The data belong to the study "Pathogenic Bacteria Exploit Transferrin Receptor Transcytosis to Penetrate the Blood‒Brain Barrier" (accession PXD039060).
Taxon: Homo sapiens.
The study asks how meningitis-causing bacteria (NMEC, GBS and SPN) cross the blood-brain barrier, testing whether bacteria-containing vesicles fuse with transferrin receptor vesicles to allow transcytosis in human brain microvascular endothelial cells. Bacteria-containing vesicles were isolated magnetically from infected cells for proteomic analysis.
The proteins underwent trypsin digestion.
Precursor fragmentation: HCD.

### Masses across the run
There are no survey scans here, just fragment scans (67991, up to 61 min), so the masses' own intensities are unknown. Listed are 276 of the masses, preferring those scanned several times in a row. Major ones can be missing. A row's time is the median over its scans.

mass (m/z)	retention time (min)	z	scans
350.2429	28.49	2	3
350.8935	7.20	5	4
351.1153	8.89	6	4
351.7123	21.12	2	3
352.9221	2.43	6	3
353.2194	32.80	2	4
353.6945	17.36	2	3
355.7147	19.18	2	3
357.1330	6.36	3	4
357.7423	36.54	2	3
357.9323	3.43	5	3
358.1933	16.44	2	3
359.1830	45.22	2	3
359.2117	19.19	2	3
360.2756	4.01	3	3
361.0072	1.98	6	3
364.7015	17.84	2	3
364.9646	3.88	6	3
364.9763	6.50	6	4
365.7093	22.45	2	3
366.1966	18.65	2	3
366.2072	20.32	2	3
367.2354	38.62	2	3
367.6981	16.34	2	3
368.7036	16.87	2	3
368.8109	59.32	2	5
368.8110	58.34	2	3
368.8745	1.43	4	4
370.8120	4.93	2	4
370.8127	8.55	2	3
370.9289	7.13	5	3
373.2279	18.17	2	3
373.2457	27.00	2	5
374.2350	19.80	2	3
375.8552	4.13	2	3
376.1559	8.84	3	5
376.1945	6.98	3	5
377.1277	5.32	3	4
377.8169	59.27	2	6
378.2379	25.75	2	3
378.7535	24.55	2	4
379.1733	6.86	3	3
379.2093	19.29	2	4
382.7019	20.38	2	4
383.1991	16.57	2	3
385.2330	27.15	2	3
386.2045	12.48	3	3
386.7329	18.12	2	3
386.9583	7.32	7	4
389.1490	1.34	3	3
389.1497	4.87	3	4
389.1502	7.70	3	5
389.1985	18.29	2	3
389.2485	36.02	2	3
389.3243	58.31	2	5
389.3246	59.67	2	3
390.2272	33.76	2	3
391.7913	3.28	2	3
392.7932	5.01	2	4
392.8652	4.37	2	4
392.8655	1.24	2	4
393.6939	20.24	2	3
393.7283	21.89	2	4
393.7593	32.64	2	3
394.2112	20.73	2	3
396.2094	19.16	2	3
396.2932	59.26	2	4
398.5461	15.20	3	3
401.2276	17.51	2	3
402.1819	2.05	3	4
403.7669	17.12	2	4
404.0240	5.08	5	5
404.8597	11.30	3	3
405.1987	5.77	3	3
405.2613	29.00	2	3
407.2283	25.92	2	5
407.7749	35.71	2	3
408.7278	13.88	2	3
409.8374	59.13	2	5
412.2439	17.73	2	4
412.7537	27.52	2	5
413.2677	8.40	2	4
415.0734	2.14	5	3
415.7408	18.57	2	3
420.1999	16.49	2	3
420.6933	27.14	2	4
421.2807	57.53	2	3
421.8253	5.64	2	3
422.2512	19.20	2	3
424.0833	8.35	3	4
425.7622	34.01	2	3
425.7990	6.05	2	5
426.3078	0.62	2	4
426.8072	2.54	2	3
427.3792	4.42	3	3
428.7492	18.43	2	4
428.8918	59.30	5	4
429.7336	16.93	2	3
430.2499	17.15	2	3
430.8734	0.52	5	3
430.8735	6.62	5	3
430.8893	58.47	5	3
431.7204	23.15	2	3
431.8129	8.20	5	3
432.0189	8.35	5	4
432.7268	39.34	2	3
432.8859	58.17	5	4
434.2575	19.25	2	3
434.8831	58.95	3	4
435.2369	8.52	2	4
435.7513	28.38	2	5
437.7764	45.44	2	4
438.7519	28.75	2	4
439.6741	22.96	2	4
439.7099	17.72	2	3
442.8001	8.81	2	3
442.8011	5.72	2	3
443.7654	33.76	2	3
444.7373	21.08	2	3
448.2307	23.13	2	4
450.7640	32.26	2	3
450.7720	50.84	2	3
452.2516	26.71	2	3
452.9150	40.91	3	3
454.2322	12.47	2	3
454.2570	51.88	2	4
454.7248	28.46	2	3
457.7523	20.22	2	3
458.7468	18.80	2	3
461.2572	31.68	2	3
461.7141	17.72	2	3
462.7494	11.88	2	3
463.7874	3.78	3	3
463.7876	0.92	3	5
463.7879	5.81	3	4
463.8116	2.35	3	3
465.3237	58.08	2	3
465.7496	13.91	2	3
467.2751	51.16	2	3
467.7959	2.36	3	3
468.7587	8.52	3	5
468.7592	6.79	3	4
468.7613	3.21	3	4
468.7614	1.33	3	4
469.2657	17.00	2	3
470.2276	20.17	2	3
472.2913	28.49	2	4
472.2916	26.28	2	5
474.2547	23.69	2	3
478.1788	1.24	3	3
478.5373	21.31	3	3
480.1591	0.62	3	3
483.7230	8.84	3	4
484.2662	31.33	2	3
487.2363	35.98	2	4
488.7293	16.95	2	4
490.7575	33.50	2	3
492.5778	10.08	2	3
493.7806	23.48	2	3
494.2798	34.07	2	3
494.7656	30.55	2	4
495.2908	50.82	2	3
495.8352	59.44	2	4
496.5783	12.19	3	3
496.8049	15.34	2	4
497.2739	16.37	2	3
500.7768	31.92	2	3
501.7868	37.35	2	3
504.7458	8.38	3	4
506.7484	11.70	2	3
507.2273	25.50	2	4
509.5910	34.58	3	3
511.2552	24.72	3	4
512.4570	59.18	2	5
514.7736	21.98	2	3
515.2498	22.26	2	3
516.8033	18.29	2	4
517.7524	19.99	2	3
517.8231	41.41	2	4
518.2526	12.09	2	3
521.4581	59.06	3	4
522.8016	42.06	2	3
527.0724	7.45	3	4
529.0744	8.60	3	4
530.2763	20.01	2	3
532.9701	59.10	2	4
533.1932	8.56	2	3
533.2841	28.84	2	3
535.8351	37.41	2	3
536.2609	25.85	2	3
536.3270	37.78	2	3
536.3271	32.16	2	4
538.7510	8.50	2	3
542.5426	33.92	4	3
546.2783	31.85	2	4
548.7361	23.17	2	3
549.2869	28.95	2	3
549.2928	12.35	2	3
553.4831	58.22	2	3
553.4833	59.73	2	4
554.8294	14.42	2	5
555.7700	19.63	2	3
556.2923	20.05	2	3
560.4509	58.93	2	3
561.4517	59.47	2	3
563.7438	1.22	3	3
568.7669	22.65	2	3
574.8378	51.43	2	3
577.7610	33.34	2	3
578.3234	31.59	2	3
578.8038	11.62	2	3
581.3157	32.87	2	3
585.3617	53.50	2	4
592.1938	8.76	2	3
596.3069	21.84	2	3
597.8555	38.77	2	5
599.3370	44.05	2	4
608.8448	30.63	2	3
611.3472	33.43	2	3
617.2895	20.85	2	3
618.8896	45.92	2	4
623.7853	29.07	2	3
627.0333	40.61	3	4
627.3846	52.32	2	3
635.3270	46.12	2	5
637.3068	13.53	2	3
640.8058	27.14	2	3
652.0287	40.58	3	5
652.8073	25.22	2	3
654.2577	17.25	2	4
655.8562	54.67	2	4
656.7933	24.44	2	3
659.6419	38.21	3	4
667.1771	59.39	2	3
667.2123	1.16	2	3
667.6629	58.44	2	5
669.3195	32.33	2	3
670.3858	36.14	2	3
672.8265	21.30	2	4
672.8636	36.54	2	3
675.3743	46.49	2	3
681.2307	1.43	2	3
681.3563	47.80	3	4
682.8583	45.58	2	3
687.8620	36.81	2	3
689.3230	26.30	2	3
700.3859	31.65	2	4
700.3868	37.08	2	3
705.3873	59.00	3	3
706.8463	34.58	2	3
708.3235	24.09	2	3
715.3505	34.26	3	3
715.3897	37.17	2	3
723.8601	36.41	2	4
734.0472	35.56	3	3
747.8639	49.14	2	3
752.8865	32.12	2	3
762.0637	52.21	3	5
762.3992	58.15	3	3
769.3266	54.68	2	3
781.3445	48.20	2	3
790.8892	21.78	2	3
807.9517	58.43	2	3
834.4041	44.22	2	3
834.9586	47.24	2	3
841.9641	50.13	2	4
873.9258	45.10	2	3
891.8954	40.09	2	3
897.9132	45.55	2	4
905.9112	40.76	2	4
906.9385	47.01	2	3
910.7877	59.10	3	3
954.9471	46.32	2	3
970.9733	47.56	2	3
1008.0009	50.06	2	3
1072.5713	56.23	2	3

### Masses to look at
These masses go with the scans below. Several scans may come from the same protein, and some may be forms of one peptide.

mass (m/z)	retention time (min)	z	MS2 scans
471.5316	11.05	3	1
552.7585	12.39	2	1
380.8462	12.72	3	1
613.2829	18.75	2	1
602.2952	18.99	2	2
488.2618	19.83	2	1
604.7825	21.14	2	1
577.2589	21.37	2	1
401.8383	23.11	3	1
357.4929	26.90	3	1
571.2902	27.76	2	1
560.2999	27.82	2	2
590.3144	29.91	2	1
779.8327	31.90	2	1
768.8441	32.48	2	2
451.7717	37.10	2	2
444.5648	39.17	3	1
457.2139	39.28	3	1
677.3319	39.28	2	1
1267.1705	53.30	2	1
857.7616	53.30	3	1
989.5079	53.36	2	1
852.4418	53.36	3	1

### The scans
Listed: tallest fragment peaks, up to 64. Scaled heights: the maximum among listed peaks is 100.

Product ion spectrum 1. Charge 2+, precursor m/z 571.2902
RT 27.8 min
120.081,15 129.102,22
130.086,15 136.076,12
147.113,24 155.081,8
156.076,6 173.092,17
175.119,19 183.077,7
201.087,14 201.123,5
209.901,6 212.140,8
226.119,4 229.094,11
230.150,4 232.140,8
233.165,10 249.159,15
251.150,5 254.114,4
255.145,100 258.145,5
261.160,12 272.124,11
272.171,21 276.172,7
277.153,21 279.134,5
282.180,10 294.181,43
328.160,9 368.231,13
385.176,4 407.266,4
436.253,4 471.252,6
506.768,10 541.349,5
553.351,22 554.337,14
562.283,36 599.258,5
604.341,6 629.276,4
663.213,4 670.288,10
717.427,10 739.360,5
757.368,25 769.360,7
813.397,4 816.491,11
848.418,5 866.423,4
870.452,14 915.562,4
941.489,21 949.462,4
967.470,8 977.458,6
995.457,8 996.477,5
Matched peaks:
147.113	y1 +K
757.368	y7
870.452	y8 +L
941.489	y9 +A
471.252	y9^2
506.768	y10^2 +A
201.087	b2 +EA
272.124	b3 +A
995.457	b10
129.102	y1-H2O
130.086	y1-NH3
739.360	y7-H2O
183.077	b2-H2O
254.114	b3-H2O
977.458	b10-H2O
173.092	a2
967.470	a10
562.283	p-H2O^2
Rank 1: EAALSTALSEK with a sodium ion in place of a proton (+21.982 Da); the site is not settled
Probability correct: 0.90
From: Prelamin-A/C (LMNA, P02545)

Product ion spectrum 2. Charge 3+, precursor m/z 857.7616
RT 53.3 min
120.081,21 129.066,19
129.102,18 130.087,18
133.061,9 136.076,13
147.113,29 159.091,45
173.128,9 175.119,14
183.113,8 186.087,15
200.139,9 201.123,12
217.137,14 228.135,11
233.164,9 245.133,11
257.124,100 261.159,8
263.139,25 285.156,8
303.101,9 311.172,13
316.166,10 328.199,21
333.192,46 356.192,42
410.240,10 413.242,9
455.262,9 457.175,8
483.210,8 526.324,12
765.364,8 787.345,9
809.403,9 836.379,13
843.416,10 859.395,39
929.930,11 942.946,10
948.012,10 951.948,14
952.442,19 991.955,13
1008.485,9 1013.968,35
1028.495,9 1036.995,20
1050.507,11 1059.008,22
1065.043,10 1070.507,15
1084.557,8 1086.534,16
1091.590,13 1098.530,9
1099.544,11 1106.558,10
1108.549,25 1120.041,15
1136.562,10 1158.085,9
Matched peaks:
147.113	y1 +K
333.192	y2 +W
951.948	y18^2
1008.485	y19^2 +I
1059.008	y20^2 +T
1108.549	y21^2 +V
1158.085	y22^2 +V
129.066	b2 +AG
257.124	b3 +Q
356.192	b4 +V
455.262	b5 +V
1013.968	b21^2
1070.507	b22^2 +L
1120.041	b23^2 +V
129.102	y1-H2O
130.087	y1-NH3
316.166	y2-NH3
942.946	y18-H2O^2
1050.507	y20-NH3^2
1099.544	y21-H2O^2
328.199	a4
173.128	internal-VT-CO
183.113	internal-VT-H2O
186.087	internal-GQ
200.139	internal-QV-CO
201.123	internal-VT
228.135	internal-QV
285.156	internal-GQV
159.091	imm. W
952.442	y18^2 iso1
Rank 1: AGQVVTIWAAGAGATHSPPTDLVWK with a calcium ion in place of two protons (+37.947 Da); the site is not settled
Probability correct: 0.40
From: Prelamin-A/C (LMNA, P02545), if the peptide is right

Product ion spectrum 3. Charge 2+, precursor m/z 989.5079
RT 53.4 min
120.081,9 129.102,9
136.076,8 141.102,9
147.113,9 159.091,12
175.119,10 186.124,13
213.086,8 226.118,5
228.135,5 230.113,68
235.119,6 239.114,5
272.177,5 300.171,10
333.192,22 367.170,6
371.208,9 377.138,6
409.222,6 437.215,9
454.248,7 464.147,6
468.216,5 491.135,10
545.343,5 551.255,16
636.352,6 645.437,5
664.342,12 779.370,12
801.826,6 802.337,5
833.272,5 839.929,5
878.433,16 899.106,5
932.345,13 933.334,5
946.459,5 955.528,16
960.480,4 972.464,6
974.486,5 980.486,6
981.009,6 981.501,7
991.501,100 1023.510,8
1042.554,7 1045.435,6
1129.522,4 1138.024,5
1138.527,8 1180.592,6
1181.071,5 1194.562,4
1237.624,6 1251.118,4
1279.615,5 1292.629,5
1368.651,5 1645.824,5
Matched peaks:
147.113	y1 +K
333.192	y2 +W
545.343	y4 +LV
955.528	y8
1042.554	y9 +S
839.929	y17^2
300.171	b2 +IW
371.208	b3 +A
1023.510	b11
1645.824	b17
129.102	y1-H2O
272.177	a2
981.009	p-NH3^2
159.091	imm. W
Rank 1: IWAAGAGATHSPPTDLVWK
Probability correct: 0.75
From: Prelamin-A/C (LMNA, P02545), if the peptide is right

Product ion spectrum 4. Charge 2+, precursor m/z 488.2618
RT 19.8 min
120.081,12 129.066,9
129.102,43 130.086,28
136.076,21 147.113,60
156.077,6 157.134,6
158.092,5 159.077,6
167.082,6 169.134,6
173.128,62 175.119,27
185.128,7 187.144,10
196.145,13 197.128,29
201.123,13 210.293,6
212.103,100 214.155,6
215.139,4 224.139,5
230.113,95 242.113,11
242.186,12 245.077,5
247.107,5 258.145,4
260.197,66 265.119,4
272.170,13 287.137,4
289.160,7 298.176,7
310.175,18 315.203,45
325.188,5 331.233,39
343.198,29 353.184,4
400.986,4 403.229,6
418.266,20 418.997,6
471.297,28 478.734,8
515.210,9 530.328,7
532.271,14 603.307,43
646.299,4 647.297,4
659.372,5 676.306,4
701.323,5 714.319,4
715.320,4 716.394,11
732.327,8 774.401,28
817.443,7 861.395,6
Matched peaks:
175.119	y1 +R
403.229	y3 +DI
532.271	y4 +E
647.297	y5 +D
242.186	b2 +KL
158.092	y1-NH3
Rank 1: KLSDEDIR
Probability correct: 0.90
From: Cytochrome P450 4F2 (CYP4F2, P78329) (or a close relative)

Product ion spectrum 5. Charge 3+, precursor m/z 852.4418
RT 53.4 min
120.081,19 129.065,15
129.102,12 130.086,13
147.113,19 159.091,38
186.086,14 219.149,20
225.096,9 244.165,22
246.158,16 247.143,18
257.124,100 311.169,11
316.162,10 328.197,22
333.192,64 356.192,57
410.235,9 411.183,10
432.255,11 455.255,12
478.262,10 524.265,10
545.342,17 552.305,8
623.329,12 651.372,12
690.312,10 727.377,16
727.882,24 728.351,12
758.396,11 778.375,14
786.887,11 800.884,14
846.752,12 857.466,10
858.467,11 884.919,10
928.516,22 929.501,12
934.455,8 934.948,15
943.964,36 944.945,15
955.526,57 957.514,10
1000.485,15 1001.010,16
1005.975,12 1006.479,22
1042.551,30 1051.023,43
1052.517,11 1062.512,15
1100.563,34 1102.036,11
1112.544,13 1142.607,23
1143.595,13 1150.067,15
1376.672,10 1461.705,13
Matched peaks: no ion series assigned
Rank 1: no reliable match

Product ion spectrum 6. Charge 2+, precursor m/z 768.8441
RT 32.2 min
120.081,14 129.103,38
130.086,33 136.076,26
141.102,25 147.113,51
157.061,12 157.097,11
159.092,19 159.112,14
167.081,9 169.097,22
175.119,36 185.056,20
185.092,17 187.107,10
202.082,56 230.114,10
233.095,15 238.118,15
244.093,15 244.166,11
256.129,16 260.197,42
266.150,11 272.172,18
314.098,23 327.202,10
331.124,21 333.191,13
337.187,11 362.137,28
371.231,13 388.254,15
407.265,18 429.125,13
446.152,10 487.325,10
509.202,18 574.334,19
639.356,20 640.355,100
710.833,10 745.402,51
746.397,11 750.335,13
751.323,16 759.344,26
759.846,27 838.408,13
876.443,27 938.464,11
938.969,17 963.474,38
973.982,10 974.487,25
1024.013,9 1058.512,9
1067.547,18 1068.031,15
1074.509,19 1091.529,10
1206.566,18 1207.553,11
Matched peaks:
147.113	y1 +K
260.197	y2 +I
388.254	y3 +Q
574.334	y4 +W
745.402	y6 +GN
876.443	y7 +M
963.474	y8 +S
1091.529	y9 +Q
1206.566	y10 +D
202.082	b2 +SN
331.124	b3 +E
446.152	b4 +D
129.103	y1-H2O
130.086	y1-NH3
371.231	y3-NH3
1074.509	y9-NH3
185.056	b2-NH3
314.098	b3-NH3
429.125	b4-NH3
244.093	internal-NE
159.092	imm. W
Rank 1: SNEDQSMGNWQIK
Probability correct: 0.99
From: Prelamin-A/C (LMNA, P02545)

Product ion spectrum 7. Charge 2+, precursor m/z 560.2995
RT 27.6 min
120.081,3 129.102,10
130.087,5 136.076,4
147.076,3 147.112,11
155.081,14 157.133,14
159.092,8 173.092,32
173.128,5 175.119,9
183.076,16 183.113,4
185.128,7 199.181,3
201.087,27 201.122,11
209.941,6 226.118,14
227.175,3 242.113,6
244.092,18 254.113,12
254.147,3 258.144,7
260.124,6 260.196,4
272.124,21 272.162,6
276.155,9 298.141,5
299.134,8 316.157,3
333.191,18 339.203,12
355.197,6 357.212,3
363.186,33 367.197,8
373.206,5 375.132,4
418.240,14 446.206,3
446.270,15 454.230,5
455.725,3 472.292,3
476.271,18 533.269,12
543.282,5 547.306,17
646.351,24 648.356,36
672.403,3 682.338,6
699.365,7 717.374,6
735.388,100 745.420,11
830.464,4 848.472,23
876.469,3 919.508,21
Compared with scan 1, this peptide measures about 21.98 Da lighter. Shared peaks include that scan's b2, b3 and y1. Shifted by that mass: that scan's y7 to 735.388, y8 to 848.472, y9 to 919.508.
Matched peaks:
147.112	y1 +K
276.155	y2 +E
363.186	y3 +S
476.271	y4 +L
547.306	y5 +A
648.356	y6 +T
735.388	y7 +S
848.472	y8 +L
919.508	y9 +A
201.087	b2 +EA
272.124	b3 +A
129.102	y1-H2O
130.087	y1-NH3
258.144	y2-H2O
717.374	y7-H2O
830.464	y8-H2O
183.076	b2-H2O
254.113	b3-H2O
367.197	b4-H2O
454.230	b5-H2O
173.092	a2
157.133	internal-AL-CO
173.128	internal-LS-CO
183.113	internal-LS-H2O
185.128	internal-AL
201.122	internal-LS
242.113	internal-STA-H2O
260.124	internal-STA
272.162	internal-ALS
373.206	internal-ALST
Rank 1: EAALSTALSEK
Probability correct: 0.99
From: Prelamin-A/C (LMNA, P02545)

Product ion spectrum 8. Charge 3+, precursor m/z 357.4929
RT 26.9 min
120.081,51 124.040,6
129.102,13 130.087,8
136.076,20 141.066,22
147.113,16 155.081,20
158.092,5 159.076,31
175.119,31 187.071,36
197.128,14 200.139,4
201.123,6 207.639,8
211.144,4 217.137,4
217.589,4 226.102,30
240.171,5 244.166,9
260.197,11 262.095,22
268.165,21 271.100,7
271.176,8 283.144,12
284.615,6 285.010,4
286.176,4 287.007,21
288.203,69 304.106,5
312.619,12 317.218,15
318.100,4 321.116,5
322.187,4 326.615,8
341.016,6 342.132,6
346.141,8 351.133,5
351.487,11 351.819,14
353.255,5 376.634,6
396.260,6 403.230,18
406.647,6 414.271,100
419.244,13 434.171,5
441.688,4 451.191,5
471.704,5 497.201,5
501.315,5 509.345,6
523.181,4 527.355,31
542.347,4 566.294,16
Matched peaks:
175.119	y1 +R
288.203	y2 +L
419.244	y3 +M
351.133	y5^2 +D[Cation:Ca]E
471.704	y7^2 +LQ
523.181	b4
158.092	y1-NH3
271.176	y2-NH3
406.647	y6-NH3^2
351.487	p-H2O^3
351.819	p-NH3^3
Rank 1: QLQDEMLR, carrying a calcium ion in place of two protons (+37.947 Da) at an undetermined site
Probability correct: 0.90
From: Prelamin-A/C (LMNA, P02545)

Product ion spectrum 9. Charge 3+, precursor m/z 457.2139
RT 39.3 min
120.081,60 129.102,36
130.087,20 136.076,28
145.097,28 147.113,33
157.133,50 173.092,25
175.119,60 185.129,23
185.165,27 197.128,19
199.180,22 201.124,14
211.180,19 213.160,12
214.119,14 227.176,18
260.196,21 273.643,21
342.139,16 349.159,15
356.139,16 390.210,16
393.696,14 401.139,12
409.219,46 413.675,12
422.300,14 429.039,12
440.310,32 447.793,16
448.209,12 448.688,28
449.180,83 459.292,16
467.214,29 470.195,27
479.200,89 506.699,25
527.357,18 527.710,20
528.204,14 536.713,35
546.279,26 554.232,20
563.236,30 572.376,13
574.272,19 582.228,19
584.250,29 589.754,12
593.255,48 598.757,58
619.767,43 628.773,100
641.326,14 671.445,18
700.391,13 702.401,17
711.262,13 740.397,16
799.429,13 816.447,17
Matched peaks:
175.119	y1 +R
409.219	y3 +AY
546.279	y4 +H
273.643	y4^2
413.675	y6^2 +E[Cation:Ca]I
479.200	y7^2 +M
536.713	y8^2 +D
593.255	y9^2 +L
628.773	y10^2 +A
185.129	b2 +LA
470.195	y7-H2O^2
527.710	y8-H2O^2
528.204	y8-NH3^2
584.250	y9-H2O^2
619.767	y10-H2O^2
157.133	a2
136.076	imm. Y
Rank 1: LALDMEIHAYR + a calcium ion in place of two protons (+37.947 Da) (site open)
Probability correct: 0.90
From: Prelamin-A/C (LMNA, P02545)

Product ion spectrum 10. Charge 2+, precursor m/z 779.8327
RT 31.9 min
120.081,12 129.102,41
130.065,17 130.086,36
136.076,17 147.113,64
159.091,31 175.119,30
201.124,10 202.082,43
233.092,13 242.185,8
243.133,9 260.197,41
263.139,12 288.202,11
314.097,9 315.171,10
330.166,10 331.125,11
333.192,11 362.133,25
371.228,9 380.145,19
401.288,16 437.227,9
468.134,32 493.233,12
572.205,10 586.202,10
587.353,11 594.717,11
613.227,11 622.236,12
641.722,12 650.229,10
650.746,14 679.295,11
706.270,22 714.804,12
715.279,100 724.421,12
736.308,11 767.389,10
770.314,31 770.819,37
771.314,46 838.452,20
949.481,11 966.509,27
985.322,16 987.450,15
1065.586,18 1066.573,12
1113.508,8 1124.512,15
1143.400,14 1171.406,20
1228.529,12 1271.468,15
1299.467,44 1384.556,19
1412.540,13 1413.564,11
Matched peaks: no ion series assigned
Rank 1: unidentified

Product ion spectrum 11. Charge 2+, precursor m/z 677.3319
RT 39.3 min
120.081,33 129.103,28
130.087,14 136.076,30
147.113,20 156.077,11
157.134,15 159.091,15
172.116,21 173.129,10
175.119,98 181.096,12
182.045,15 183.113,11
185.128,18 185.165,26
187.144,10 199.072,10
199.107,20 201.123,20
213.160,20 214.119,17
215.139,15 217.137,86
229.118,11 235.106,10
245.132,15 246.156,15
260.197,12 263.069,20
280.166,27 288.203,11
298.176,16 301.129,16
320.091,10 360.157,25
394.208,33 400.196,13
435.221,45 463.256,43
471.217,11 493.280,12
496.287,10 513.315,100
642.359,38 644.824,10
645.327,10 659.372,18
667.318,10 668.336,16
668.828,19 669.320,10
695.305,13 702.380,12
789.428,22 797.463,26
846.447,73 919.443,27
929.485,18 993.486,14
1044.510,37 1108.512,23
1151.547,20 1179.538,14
Matched peaks: no ion series assigned
Rank 1: no confident match

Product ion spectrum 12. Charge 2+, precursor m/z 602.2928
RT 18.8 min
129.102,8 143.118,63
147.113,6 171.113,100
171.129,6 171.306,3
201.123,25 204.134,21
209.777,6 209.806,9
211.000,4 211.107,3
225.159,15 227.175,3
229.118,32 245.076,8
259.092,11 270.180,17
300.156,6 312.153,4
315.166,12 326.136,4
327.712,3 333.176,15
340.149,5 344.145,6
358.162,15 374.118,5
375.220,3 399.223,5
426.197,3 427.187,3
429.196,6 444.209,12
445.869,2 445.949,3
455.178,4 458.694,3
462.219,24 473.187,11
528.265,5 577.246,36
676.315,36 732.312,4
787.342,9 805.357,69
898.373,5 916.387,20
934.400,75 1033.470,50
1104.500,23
Matched peaks:
147.113	y1 +K
204.134	y2 +G
333.176	y3 +E
462.219	y4 +E
577.246	y5 +D
676.315	y6 +V
805.357	y7 +E
934.400	y8 +E
1033.470	y9 +V
1104.500	y10 +A
171.113	b2 +VA
270.180	b3 +V
399.223	b4 +E
528.265	b5 +E
129.102	y1-H2O
315.166	y3-H2O
444.209	y4-H2O
787.342	y7-H2O
916.387	y8-H2O
458.694	y8-H2O^2
143.118	a2
201.123	internal-VE-CO
211.107	internal-VE-H2O
229.118	internal-VE
245.076	internal-DE
259.092	internal-EE
300.156	internal-AVE
326.136	internal-EVD-H2O
340.149	internal-VEE-H2O
344.145	internal-EVD
358.162	internal-VEE
374.118	internal-DEE
429.196	internal-AVEE
473.187	internal-EEVD
Rank 1: VAVEEVDEEGK
Probability correct: 0.99
From: Prelamin-A/C (LMNA, P02545)

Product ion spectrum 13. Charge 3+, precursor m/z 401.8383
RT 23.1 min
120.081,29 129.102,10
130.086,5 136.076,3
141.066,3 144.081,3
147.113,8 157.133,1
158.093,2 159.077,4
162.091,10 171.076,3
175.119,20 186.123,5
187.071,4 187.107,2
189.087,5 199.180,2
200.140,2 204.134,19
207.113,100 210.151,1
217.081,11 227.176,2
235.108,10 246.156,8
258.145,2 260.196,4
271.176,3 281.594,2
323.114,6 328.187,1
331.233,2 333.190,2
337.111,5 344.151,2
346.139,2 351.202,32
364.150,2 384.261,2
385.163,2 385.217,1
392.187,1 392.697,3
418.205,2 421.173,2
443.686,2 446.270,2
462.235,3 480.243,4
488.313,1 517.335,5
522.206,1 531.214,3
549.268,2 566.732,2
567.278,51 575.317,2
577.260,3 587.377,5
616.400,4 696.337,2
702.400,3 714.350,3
Matched peaks:
175.119	y1 +R
246.156	y2 +A
418.205	y4 +GD
385.163	y7^2 +AE[Cation:Ca]L
531.214	y9^2 +YE
566.732	y10^2 +A
158.093	y1-NH3
522.206	y9-H2O^2
136.076	imm. Y
Rank 1: AAYEAELGDAR with a calcium ion in place of two protons (+37.947 Da) (unlocalised)
Probability correct: 0.40
From: Prelamin-A/C (LMNA, P02545), if the peptide is right

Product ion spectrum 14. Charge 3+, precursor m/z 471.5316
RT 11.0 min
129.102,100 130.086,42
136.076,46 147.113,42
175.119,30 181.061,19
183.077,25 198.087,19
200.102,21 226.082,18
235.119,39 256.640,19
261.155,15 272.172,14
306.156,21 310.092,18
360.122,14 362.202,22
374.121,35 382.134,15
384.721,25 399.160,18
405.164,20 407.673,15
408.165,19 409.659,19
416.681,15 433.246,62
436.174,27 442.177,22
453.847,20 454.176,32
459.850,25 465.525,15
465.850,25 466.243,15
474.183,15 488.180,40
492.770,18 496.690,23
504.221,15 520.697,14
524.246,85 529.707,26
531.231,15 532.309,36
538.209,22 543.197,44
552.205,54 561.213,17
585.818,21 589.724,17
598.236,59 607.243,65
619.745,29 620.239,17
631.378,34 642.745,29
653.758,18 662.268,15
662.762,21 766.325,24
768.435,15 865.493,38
Matched peaks:
147.113	y1 +K
607.243	y9^2
405.164	y9^3
200.102	b2 +AQ
310.092	b5^2 +HE[Cation:Ca]D
374.121	b6^2 +Q
488.180	b8^2 +VE
552.205	b9^2 +Q
129.102	y1-H2O
130.086	y1-NH3
529.707	y8-H2O^2
598.236	y9-H2O^2
662.268	y10-H2O^2
662.762	y10-NH3^2
183.077	b2-NH3
543.197	b9-H2O^2
465.525	p-H2O^3
465.850	p-NH3^3
136.076	imm. Y
Rank 1: AQHEDQVEQYK with a calcium ion in place of two protons (+37.947 Da); the site is not settled
Probability correct: 0.90
From: Prelamin-A/C (LMNA, P02545)

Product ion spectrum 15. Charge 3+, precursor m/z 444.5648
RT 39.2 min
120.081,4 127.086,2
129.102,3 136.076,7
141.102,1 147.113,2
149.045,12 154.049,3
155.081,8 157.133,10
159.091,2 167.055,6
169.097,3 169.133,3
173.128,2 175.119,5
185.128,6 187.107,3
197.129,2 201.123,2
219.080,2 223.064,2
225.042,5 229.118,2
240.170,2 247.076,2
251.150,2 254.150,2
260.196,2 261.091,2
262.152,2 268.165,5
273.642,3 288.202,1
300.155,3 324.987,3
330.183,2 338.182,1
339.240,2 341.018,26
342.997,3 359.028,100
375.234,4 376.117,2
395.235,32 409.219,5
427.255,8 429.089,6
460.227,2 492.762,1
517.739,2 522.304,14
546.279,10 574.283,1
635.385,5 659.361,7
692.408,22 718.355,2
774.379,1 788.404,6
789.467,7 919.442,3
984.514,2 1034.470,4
Relative to scan 9, the neutral mass is about 37.95 Da lighter. The peaks in common include scan 9's b2, y1, y3, y4 and y4^2. Moved by the same mass, divided by the ion's charge: scan 9's y7^2 to 460.227, y8^2 to 517.739, y9^2 to 574.283.
Matched peaks:
175.119	y1 +R
338.182	y2 +Y
409.219	y3 +A
546.279	y4 +H
273.642	y4^2
659.361	y5 +I
330.183	y5^2
788.404	y6 +E
919.442	y7 +M
460.227	y7^2
1034.470	y8 +D
517.739	y8^2
574.283	y9^2 +L
185.128	b2 +LA
157.133	a2
300.155	internal-ALD
376.117	internal-DME
136.076	imm. Y
Rank 1: LALDMEIHAYR
Probability correct: 0.99
From: Prelamin-A/C (LMNA, P02545)
Probably co-isolated: VPGIFISR, charge 2, m/z 444.77; its peaks: b2 197.129, b3 254.150, y2 262.152, y3 375.234, y4 522.304, y5 635.385, y6 692.408

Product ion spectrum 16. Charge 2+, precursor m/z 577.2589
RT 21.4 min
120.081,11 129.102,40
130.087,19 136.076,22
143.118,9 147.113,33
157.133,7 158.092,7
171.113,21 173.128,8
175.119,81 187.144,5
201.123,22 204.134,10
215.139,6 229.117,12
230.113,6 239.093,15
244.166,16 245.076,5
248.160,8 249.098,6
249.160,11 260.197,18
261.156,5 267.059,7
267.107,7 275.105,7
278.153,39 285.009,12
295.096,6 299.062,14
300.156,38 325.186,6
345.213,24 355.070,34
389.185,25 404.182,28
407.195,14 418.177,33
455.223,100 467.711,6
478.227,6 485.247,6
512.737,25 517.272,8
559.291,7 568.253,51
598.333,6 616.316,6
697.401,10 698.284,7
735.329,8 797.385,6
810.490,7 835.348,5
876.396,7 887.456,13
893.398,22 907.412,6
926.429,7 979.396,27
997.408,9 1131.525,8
Matched peaks:
175.119	y1 +R
517.272	y4 +LND
887.456	y7 +LQE
267.059	b2 +E[Cation:Na]D
979.396	b8
158.092	y1-NH3
568.253	p-H2O^2
Rank 1: EDLQELNDR + a sodium ion in place of a proton (+21.982 Da) (site open)
Probability correct: 0.90
From: Prelamin-A/C (LMNA, P02545)

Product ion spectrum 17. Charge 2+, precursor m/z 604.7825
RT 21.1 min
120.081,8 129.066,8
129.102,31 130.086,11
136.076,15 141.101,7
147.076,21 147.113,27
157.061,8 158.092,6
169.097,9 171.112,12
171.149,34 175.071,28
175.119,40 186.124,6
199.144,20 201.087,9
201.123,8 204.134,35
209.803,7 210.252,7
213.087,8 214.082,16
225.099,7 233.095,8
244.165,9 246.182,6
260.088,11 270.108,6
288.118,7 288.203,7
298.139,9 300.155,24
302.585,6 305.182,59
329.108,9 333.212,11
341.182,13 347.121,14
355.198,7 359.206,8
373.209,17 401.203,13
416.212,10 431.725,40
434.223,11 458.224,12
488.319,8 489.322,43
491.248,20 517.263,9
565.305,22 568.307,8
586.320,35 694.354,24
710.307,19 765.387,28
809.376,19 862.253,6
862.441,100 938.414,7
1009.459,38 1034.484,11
Matched peaks:
175.119	y1 +R
288.203	y2 +L
565.305	y4 +YN
694.354	y5 +E
765.387	y6 +A
862.441	y7 +P
431.725	y7^2
1034.484	y9 +GD
175.071	b2 +SS
347.121	b4 +GD
158.092	y1-NH3
157.061	b2-H2O
214.082	b3-H2O
329.108	b4-H2O
147.076	a2
260.088	internal-SGD
270.108	internal-GDP
298.139	internal-PAE
136.076	imm. Y
Rank 1: SSGDPAEYNLR
Probability correct: 0.99
From: Prelamin-A/C (LMNA, P02545)

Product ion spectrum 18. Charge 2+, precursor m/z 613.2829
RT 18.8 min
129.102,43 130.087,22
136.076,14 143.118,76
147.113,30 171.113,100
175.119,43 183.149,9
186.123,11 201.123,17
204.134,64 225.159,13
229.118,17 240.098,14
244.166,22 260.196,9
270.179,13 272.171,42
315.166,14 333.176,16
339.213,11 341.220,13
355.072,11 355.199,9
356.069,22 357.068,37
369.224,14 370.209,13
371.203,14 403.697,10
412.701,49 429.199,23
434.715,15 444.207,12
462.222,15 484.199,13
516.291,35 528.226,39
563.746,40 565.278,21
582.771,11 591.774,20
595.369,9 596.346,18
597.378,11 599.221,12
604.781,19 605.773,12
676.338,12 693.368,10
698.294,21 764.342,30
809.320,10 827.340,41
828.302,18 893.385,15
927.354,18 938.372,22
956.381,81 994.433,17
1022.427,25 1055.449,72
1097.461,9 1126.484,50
Compared with scan 12, the neutral mass is about 21.98 Da heavier. Recurring here: that scan's b2, b3, y1, y2, y3 and y4. Moved by the same mass: scan 12's y5 to 599.221, y6 to 698.294, y7 to 827.340, y8 to 956.381, y9 to 1055.449.
Matched peaks:
147.113	y1 +K
204.134	y2 +G
333.176	y3 +E
462.222	y4 +E
599.221	y5 +D[Cation:Na]
698.294	y6 +V
827.340	y7 +E
956.381	y8 +E
1055.449	y9 +V
528.226	y9^2
1126.484	y10 +A
563.746	y10^2
171.113	b2 +VA
270.179	b3 +V
764.342	b7
893.385	b8 +E
1022.427	b9 +E
129.102	y1-H2O
130.087	y1-NH3
186.123	y2-H2O
315.166	y3-H2O
444.207	y4-H2O
809.320	y7-H2O
938.372	y8-H2O
143.118	a2
994.433	a9
201.123	internal-VE-CO
229.118	internal-VE
429.199	internal-AVEE
Rank 1: VAVEEVDEEGK + a sodium ion in place of a proton (+21.982 Da) (site open)
Probability correct: 0.90
From: Prelamin-A/C (LMNA, P02545)

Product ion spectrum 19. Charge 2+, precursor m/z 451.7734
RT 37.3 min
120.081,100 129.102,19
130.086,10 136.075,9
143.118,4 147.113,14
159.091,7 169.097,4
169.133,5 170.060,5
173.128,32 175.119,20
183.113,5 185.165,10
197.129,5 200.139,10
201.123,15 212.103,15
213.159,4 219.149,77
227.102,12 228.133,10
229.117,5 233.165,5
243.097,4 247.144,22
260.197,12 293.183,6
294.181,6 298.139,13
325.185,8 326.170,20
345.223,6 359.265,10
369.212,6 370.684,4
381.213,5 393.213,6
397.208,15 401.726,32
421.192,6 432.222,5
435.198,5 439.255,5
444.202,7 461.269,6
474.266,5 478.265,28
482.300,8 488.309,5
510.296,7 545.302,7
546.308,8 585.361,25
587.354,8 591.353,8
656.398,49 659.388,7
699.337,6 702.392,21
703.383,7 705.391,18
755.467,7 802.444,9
Matched peaks:
147.113	y1 +K
260.197	y2 +L
359.265	y3 +V
488.309	y4 +E
585.361	y5 +P
293.183	y5^2
656.398	y6 +A
755.467	y7 +V
247.144	b2 +FV
129.102	y1-H2O
130.086	y1-NH3
219.149	a2
298.139	internal-APE
326.170	internal-PEV
397.208	internal-VAPE
439.255	internal-PEVL
120.081	imm. F
Rank 1: FVAPEVLK
Probability correct: 0.99
From: Ribosomal protein S6 kinase alpha-1 (RPS6KA1, Q15418) (or a close relative)

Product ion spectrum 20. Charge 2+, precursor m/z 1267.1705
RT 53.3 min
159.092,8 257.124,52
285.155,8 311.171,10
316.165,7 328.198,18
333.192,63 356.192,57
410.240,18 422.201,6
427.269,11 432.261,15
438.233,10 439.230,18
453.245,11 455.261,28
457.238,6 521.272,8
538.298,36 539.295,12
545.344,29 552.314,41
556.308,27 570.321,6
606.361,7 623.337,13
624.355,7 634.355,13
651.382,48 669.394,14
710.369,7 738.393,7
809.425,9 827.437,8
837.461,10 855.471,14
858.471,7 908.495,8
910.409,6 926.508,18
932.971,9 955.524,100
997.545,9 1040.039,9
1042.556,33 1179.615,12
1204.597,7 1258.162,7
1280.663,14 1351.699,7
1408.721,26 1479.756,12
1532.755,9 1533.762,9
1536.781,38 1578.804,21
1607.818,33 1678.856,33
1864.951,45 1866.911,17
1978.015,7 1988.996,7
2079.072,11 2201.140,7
Matched peaks:
333.192	y2 +WK
432.261	y3 +V
545.344	y4 +L
858.471	y7 +PTD
955.524	y8 +P
1042.556	y9 +S
1179.615	y10 +H
1280.663	y11 +T
1351.699	y12 +A
1408.721	y13 +G
1479.756	y14 +A
1536.781	y15 +G
1607.818	y16 +A
1678.856	y17 +A
932.971	y18^2 +W
1978.015	y19 +I
2079.072	y20 +T
1040.039	y20^2
257.124	b3 +AGQ
356.192	b4 +V
455.261	b5 +V
556.308	b6 +T
669.394	b7 +I
855.471	b8 +W
926.508	b9 +A
997.545	b10 +A
1578.804	b17
1988.996	b21
2201.140	b23 +LV
316.165	y2-NH3
438.233	b5-NH3
538.298	b6-H2O
651.382	b7-H2O
837.461	b8-H2O
908.495	b9-H2O
328.198	a4
427.269	a5
1258.162	p-H2O^2
285.155	internal-GQV
623.337	internal-PPTDLV
159.092	imm. W
Rank 1: AGQVVTIWAAGAGATHSPPTDLVWK
Probability correct: 0.99
From: Prelamin-A/C (LMNA, P02545)

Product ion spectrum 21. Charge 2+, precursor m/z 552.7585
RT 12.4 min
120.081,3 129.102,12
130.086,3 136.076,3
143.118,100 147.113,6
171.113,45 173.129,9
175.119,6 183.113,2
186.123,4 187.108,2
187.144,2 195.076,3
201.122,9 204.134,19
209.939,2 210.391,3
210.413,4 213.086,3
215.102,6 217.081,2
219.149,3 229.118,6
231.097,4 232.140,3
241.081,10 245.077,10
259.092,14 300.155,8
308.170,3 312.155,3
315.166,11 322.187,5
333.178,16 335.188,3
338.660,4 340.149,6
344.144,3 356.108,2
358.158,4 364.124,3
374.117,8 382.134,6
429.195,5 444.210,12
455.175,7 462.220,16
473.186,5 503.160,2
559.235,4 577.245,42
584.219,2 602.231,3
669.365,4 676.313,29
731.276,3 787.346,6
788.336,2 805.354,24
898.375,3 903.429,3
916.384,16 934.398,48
Against scan 12, the neutral mass is about 99.07 Da lighter. Recurring here: that scan's y1, y2, y3, y4, y5, y6, y7 and y8. Shifted by that mass: scan 12's b3 to 171.113 (b2 here), b4 to 300.155 (b3 here), b5 to 429.195 (b4 here).
Matched peaks:
147.113	y1 +K
204.134	y2 +G
333.178	y3 +E
462.220	y4 +E
577.245	y5 +D
676.313	y6 +V
338.660	y6^2
805.354	y7 +E
934.398	y8 +E
171.113	b2 +AV
300.155	b3 +E
429.195	b4 +E
129.102	y1-H2O
130.086	y1-NH3
186.123	y2-H2O
187.108	y2-NH3
315.166	y3-H2O
444.210	y4-H2O
559.235	y5-H2O
787.346	y7-H2O
788.336	y7-NH3
916.384	y8-H2O
143.118	a2
201.122	internal-VE-CO
215.102	internal-VD
217.081	internal-DE-CO
229.118	internal-VE
231.097	internal-EE-CO
241.081	internal-EE-H2O
245.077	internal-DE
259.092	internal-EE
340.149	internal-VEE-H2O
344.144	internal-EVD
356.108	internal-DEE-H2O
358.158	internal-VEE
374.117	internal-DEE
473.186	internal-EEVD
Rank 1: AVEEVDEEGK
Probability correct: 0.99
From: Prelamin-A/C (LMNA, P02545)

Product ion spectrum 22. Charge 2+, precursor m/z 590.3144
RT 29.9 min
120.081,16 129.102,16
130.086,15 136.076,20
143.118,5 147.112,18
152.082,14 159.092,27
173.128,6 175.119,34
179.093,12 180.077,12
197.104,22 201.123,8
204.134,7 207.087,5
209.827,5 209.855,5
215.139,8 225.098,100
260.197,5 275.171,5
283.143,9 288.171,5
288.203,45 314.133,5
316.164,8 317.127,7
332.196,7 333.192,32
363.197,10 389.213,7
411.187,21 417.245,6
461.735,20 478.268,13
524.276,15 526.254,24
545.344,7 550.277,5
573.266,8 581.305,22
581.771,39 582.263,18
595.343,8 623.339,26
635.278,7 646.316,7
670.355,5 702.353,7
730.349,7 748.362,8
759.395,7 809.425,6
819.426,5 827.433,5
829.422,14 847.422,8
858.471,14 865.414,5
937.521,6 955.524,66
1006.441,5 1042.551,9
Relative to scan 20, the neutral mass is about 1353.71 Da lighter. The peaks in common include that scan's y2, y4, y7, y8 and y9. Shifted by that mass: scan 20's b17 to 225.098 (b2 here), b21 to 635.278 (b6 here), b23 to 847.422 (b8 here).
Matched peaks:
147.112	y1 +K
333.192	y2 +W
545.344	y4 +LV
858.471	y7 +PTD
955.524	y8 +P
478.268	y8^2
1042.551	y9 +S
225.098	b2 +HS
635.278	b6
748.362	b7 +L
847.422	b8 +V
129.102	y1-H2O
130.086	y1-NH3
316.164	y2-NH3
937.521	y8-H2O
207.087	b2-H2O
730.349	b7-H2O
829.422	b8-H2O
197.104	a2
581.305	p-H2O^2
314.133	internal-PTD
411.187	internal-PPTD
623.339	internal-PPTDLV
159.092	imm. W
Rank 1: HSPPTDLVWK
Probability correct: 0.99
From: Prelamin-A/C (LMNA, P02545)

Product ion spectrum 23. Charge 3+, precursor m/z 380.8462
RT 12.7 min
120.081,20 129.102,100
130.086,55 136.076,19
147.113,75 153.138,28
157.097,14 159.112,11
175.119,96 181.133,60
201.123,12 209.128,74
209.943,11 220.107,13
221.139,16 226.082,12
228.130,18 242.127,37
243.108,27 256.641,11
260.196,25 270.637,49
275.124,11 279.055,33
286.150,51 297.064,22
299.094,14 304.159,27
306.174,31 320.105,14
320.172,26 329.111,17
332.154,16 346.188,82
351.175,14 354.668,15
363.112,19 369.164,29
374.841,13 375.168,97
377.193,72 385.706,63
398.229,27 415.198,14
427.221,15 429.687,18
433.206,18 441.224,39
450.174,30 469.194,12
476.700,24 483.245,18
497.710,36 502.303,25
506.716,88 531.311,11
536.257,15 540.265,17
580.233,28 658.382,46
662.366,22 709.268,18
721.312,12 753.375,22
Matched peaks:
175.119	y1 +R
304.159	y2 +E
433.206	y3 +E
329.111	y5^2 +GE[Cation:Ca]
450.174	y7^2 +LE
506.716	y8^2 +L
354.668	b6^2
286.150	y2-H2O
415.198	y3-H2O
320.105	y5-H2O^2
497.710	y8-H2O^2
374.841	p-H2O^3
375.168	p-NH3^3
Rank 1: KLLEGEEER plus a calcium ion in place of two protons (+37.947 Da), site not determined
Probability correct: 0.90
From: Prelamin-A/C (LMNA, P02545) (or a close relative)

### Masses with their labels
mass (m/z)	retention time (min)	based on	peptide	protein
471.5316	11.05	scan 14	AQHEDQVEQYK and a calcium ion in place of two protons (+37.947 Da), position not fixed by the fragments	LMNA
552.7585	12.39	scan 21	AVEEVDEEGK	LMNA
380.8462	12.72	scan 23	KLLEGEEER, carrying a calcium ion in place of two protons (+37.947 Da) at an undetermined site	LMNA (or a close relative)
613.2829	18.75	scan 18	VAVEEVDEEGK, carrying a sodium ion in place of a proton (+21.982 Da) at an undetermined site	LMNA
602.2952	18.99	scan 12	VAVEEVDEEGK	LMNA
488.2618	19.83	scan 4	KLSDEDIR	CYP4F2 (or a close relative)
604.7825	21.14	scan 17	SSGDPAEYNLR	LMNA
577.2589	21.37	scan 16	EDLQELNDR with a sodium ion in place of a proton (+21.982 Da); the site is not settled	LMNA
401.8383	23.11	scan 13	AAYEAELGDAR and a calcium ion in place of two protons (+37.947 Da), position not fixed by the fragments (only a guess)	LMNA, if the peptide is right
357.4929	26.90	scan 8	QLQDEMLR plus a calcium ion in place of two protons (+37.947 Da), site not determined	LMNA
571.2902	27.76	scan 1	EAALSTALSEK with a sodium ion in place of a proton (+21.982 Da) (unlocalised)	LMNA
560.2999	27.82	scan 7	EAALSTALSEK	LMNA
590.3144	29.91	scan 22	HSPPTDLVWK	LMNA
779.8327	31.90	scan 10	unlabelled	-
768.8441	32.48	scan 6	SNEDQSMGNWQIK	LMNA
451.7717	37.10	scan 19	FVAPEVLK	RPS6KA1 (or a close relative)
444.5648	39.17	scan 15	LALDMEIHAYR	LMNA
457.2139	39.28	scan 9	LALDMEIHAYR with a calcium ion in place of two protons (+37.947 Da); the site is not settled	LMNA
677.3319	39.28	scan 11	unlabelled	-
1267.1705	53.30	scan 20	AGQVVTIWAAGAGATHSPPTDLVWK	LMNA
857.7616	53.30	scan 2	AGQVVTIWAAGAGATHSPPTDLVWK + a calcium ion in place of two protons (+37.947 Da) (site open) (only a guess)	LMNA, if the peptide is right
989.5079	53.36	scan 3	IWAAGAGATHSPPTDLVWK (uncertain)	LMNA, if the peptide is right
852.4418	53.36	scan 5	unlabelled	-

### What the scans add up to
- Scans 1, 6, 7, 8, 9, 12, 14, 15, 16, 17, 18, 20, 21, 22 and 23: 12 peptides of Prelamin-A/C (LMNA, P02545). These scans cover residues 33-41, 145-155, 182-189, 250-260, 367-386, 440-450, 458-470, 491-515 and 572-582 of its 664 residues. 1 of the peptides could also come from a close relative. Scans 2, 3 and 13 may belong here too.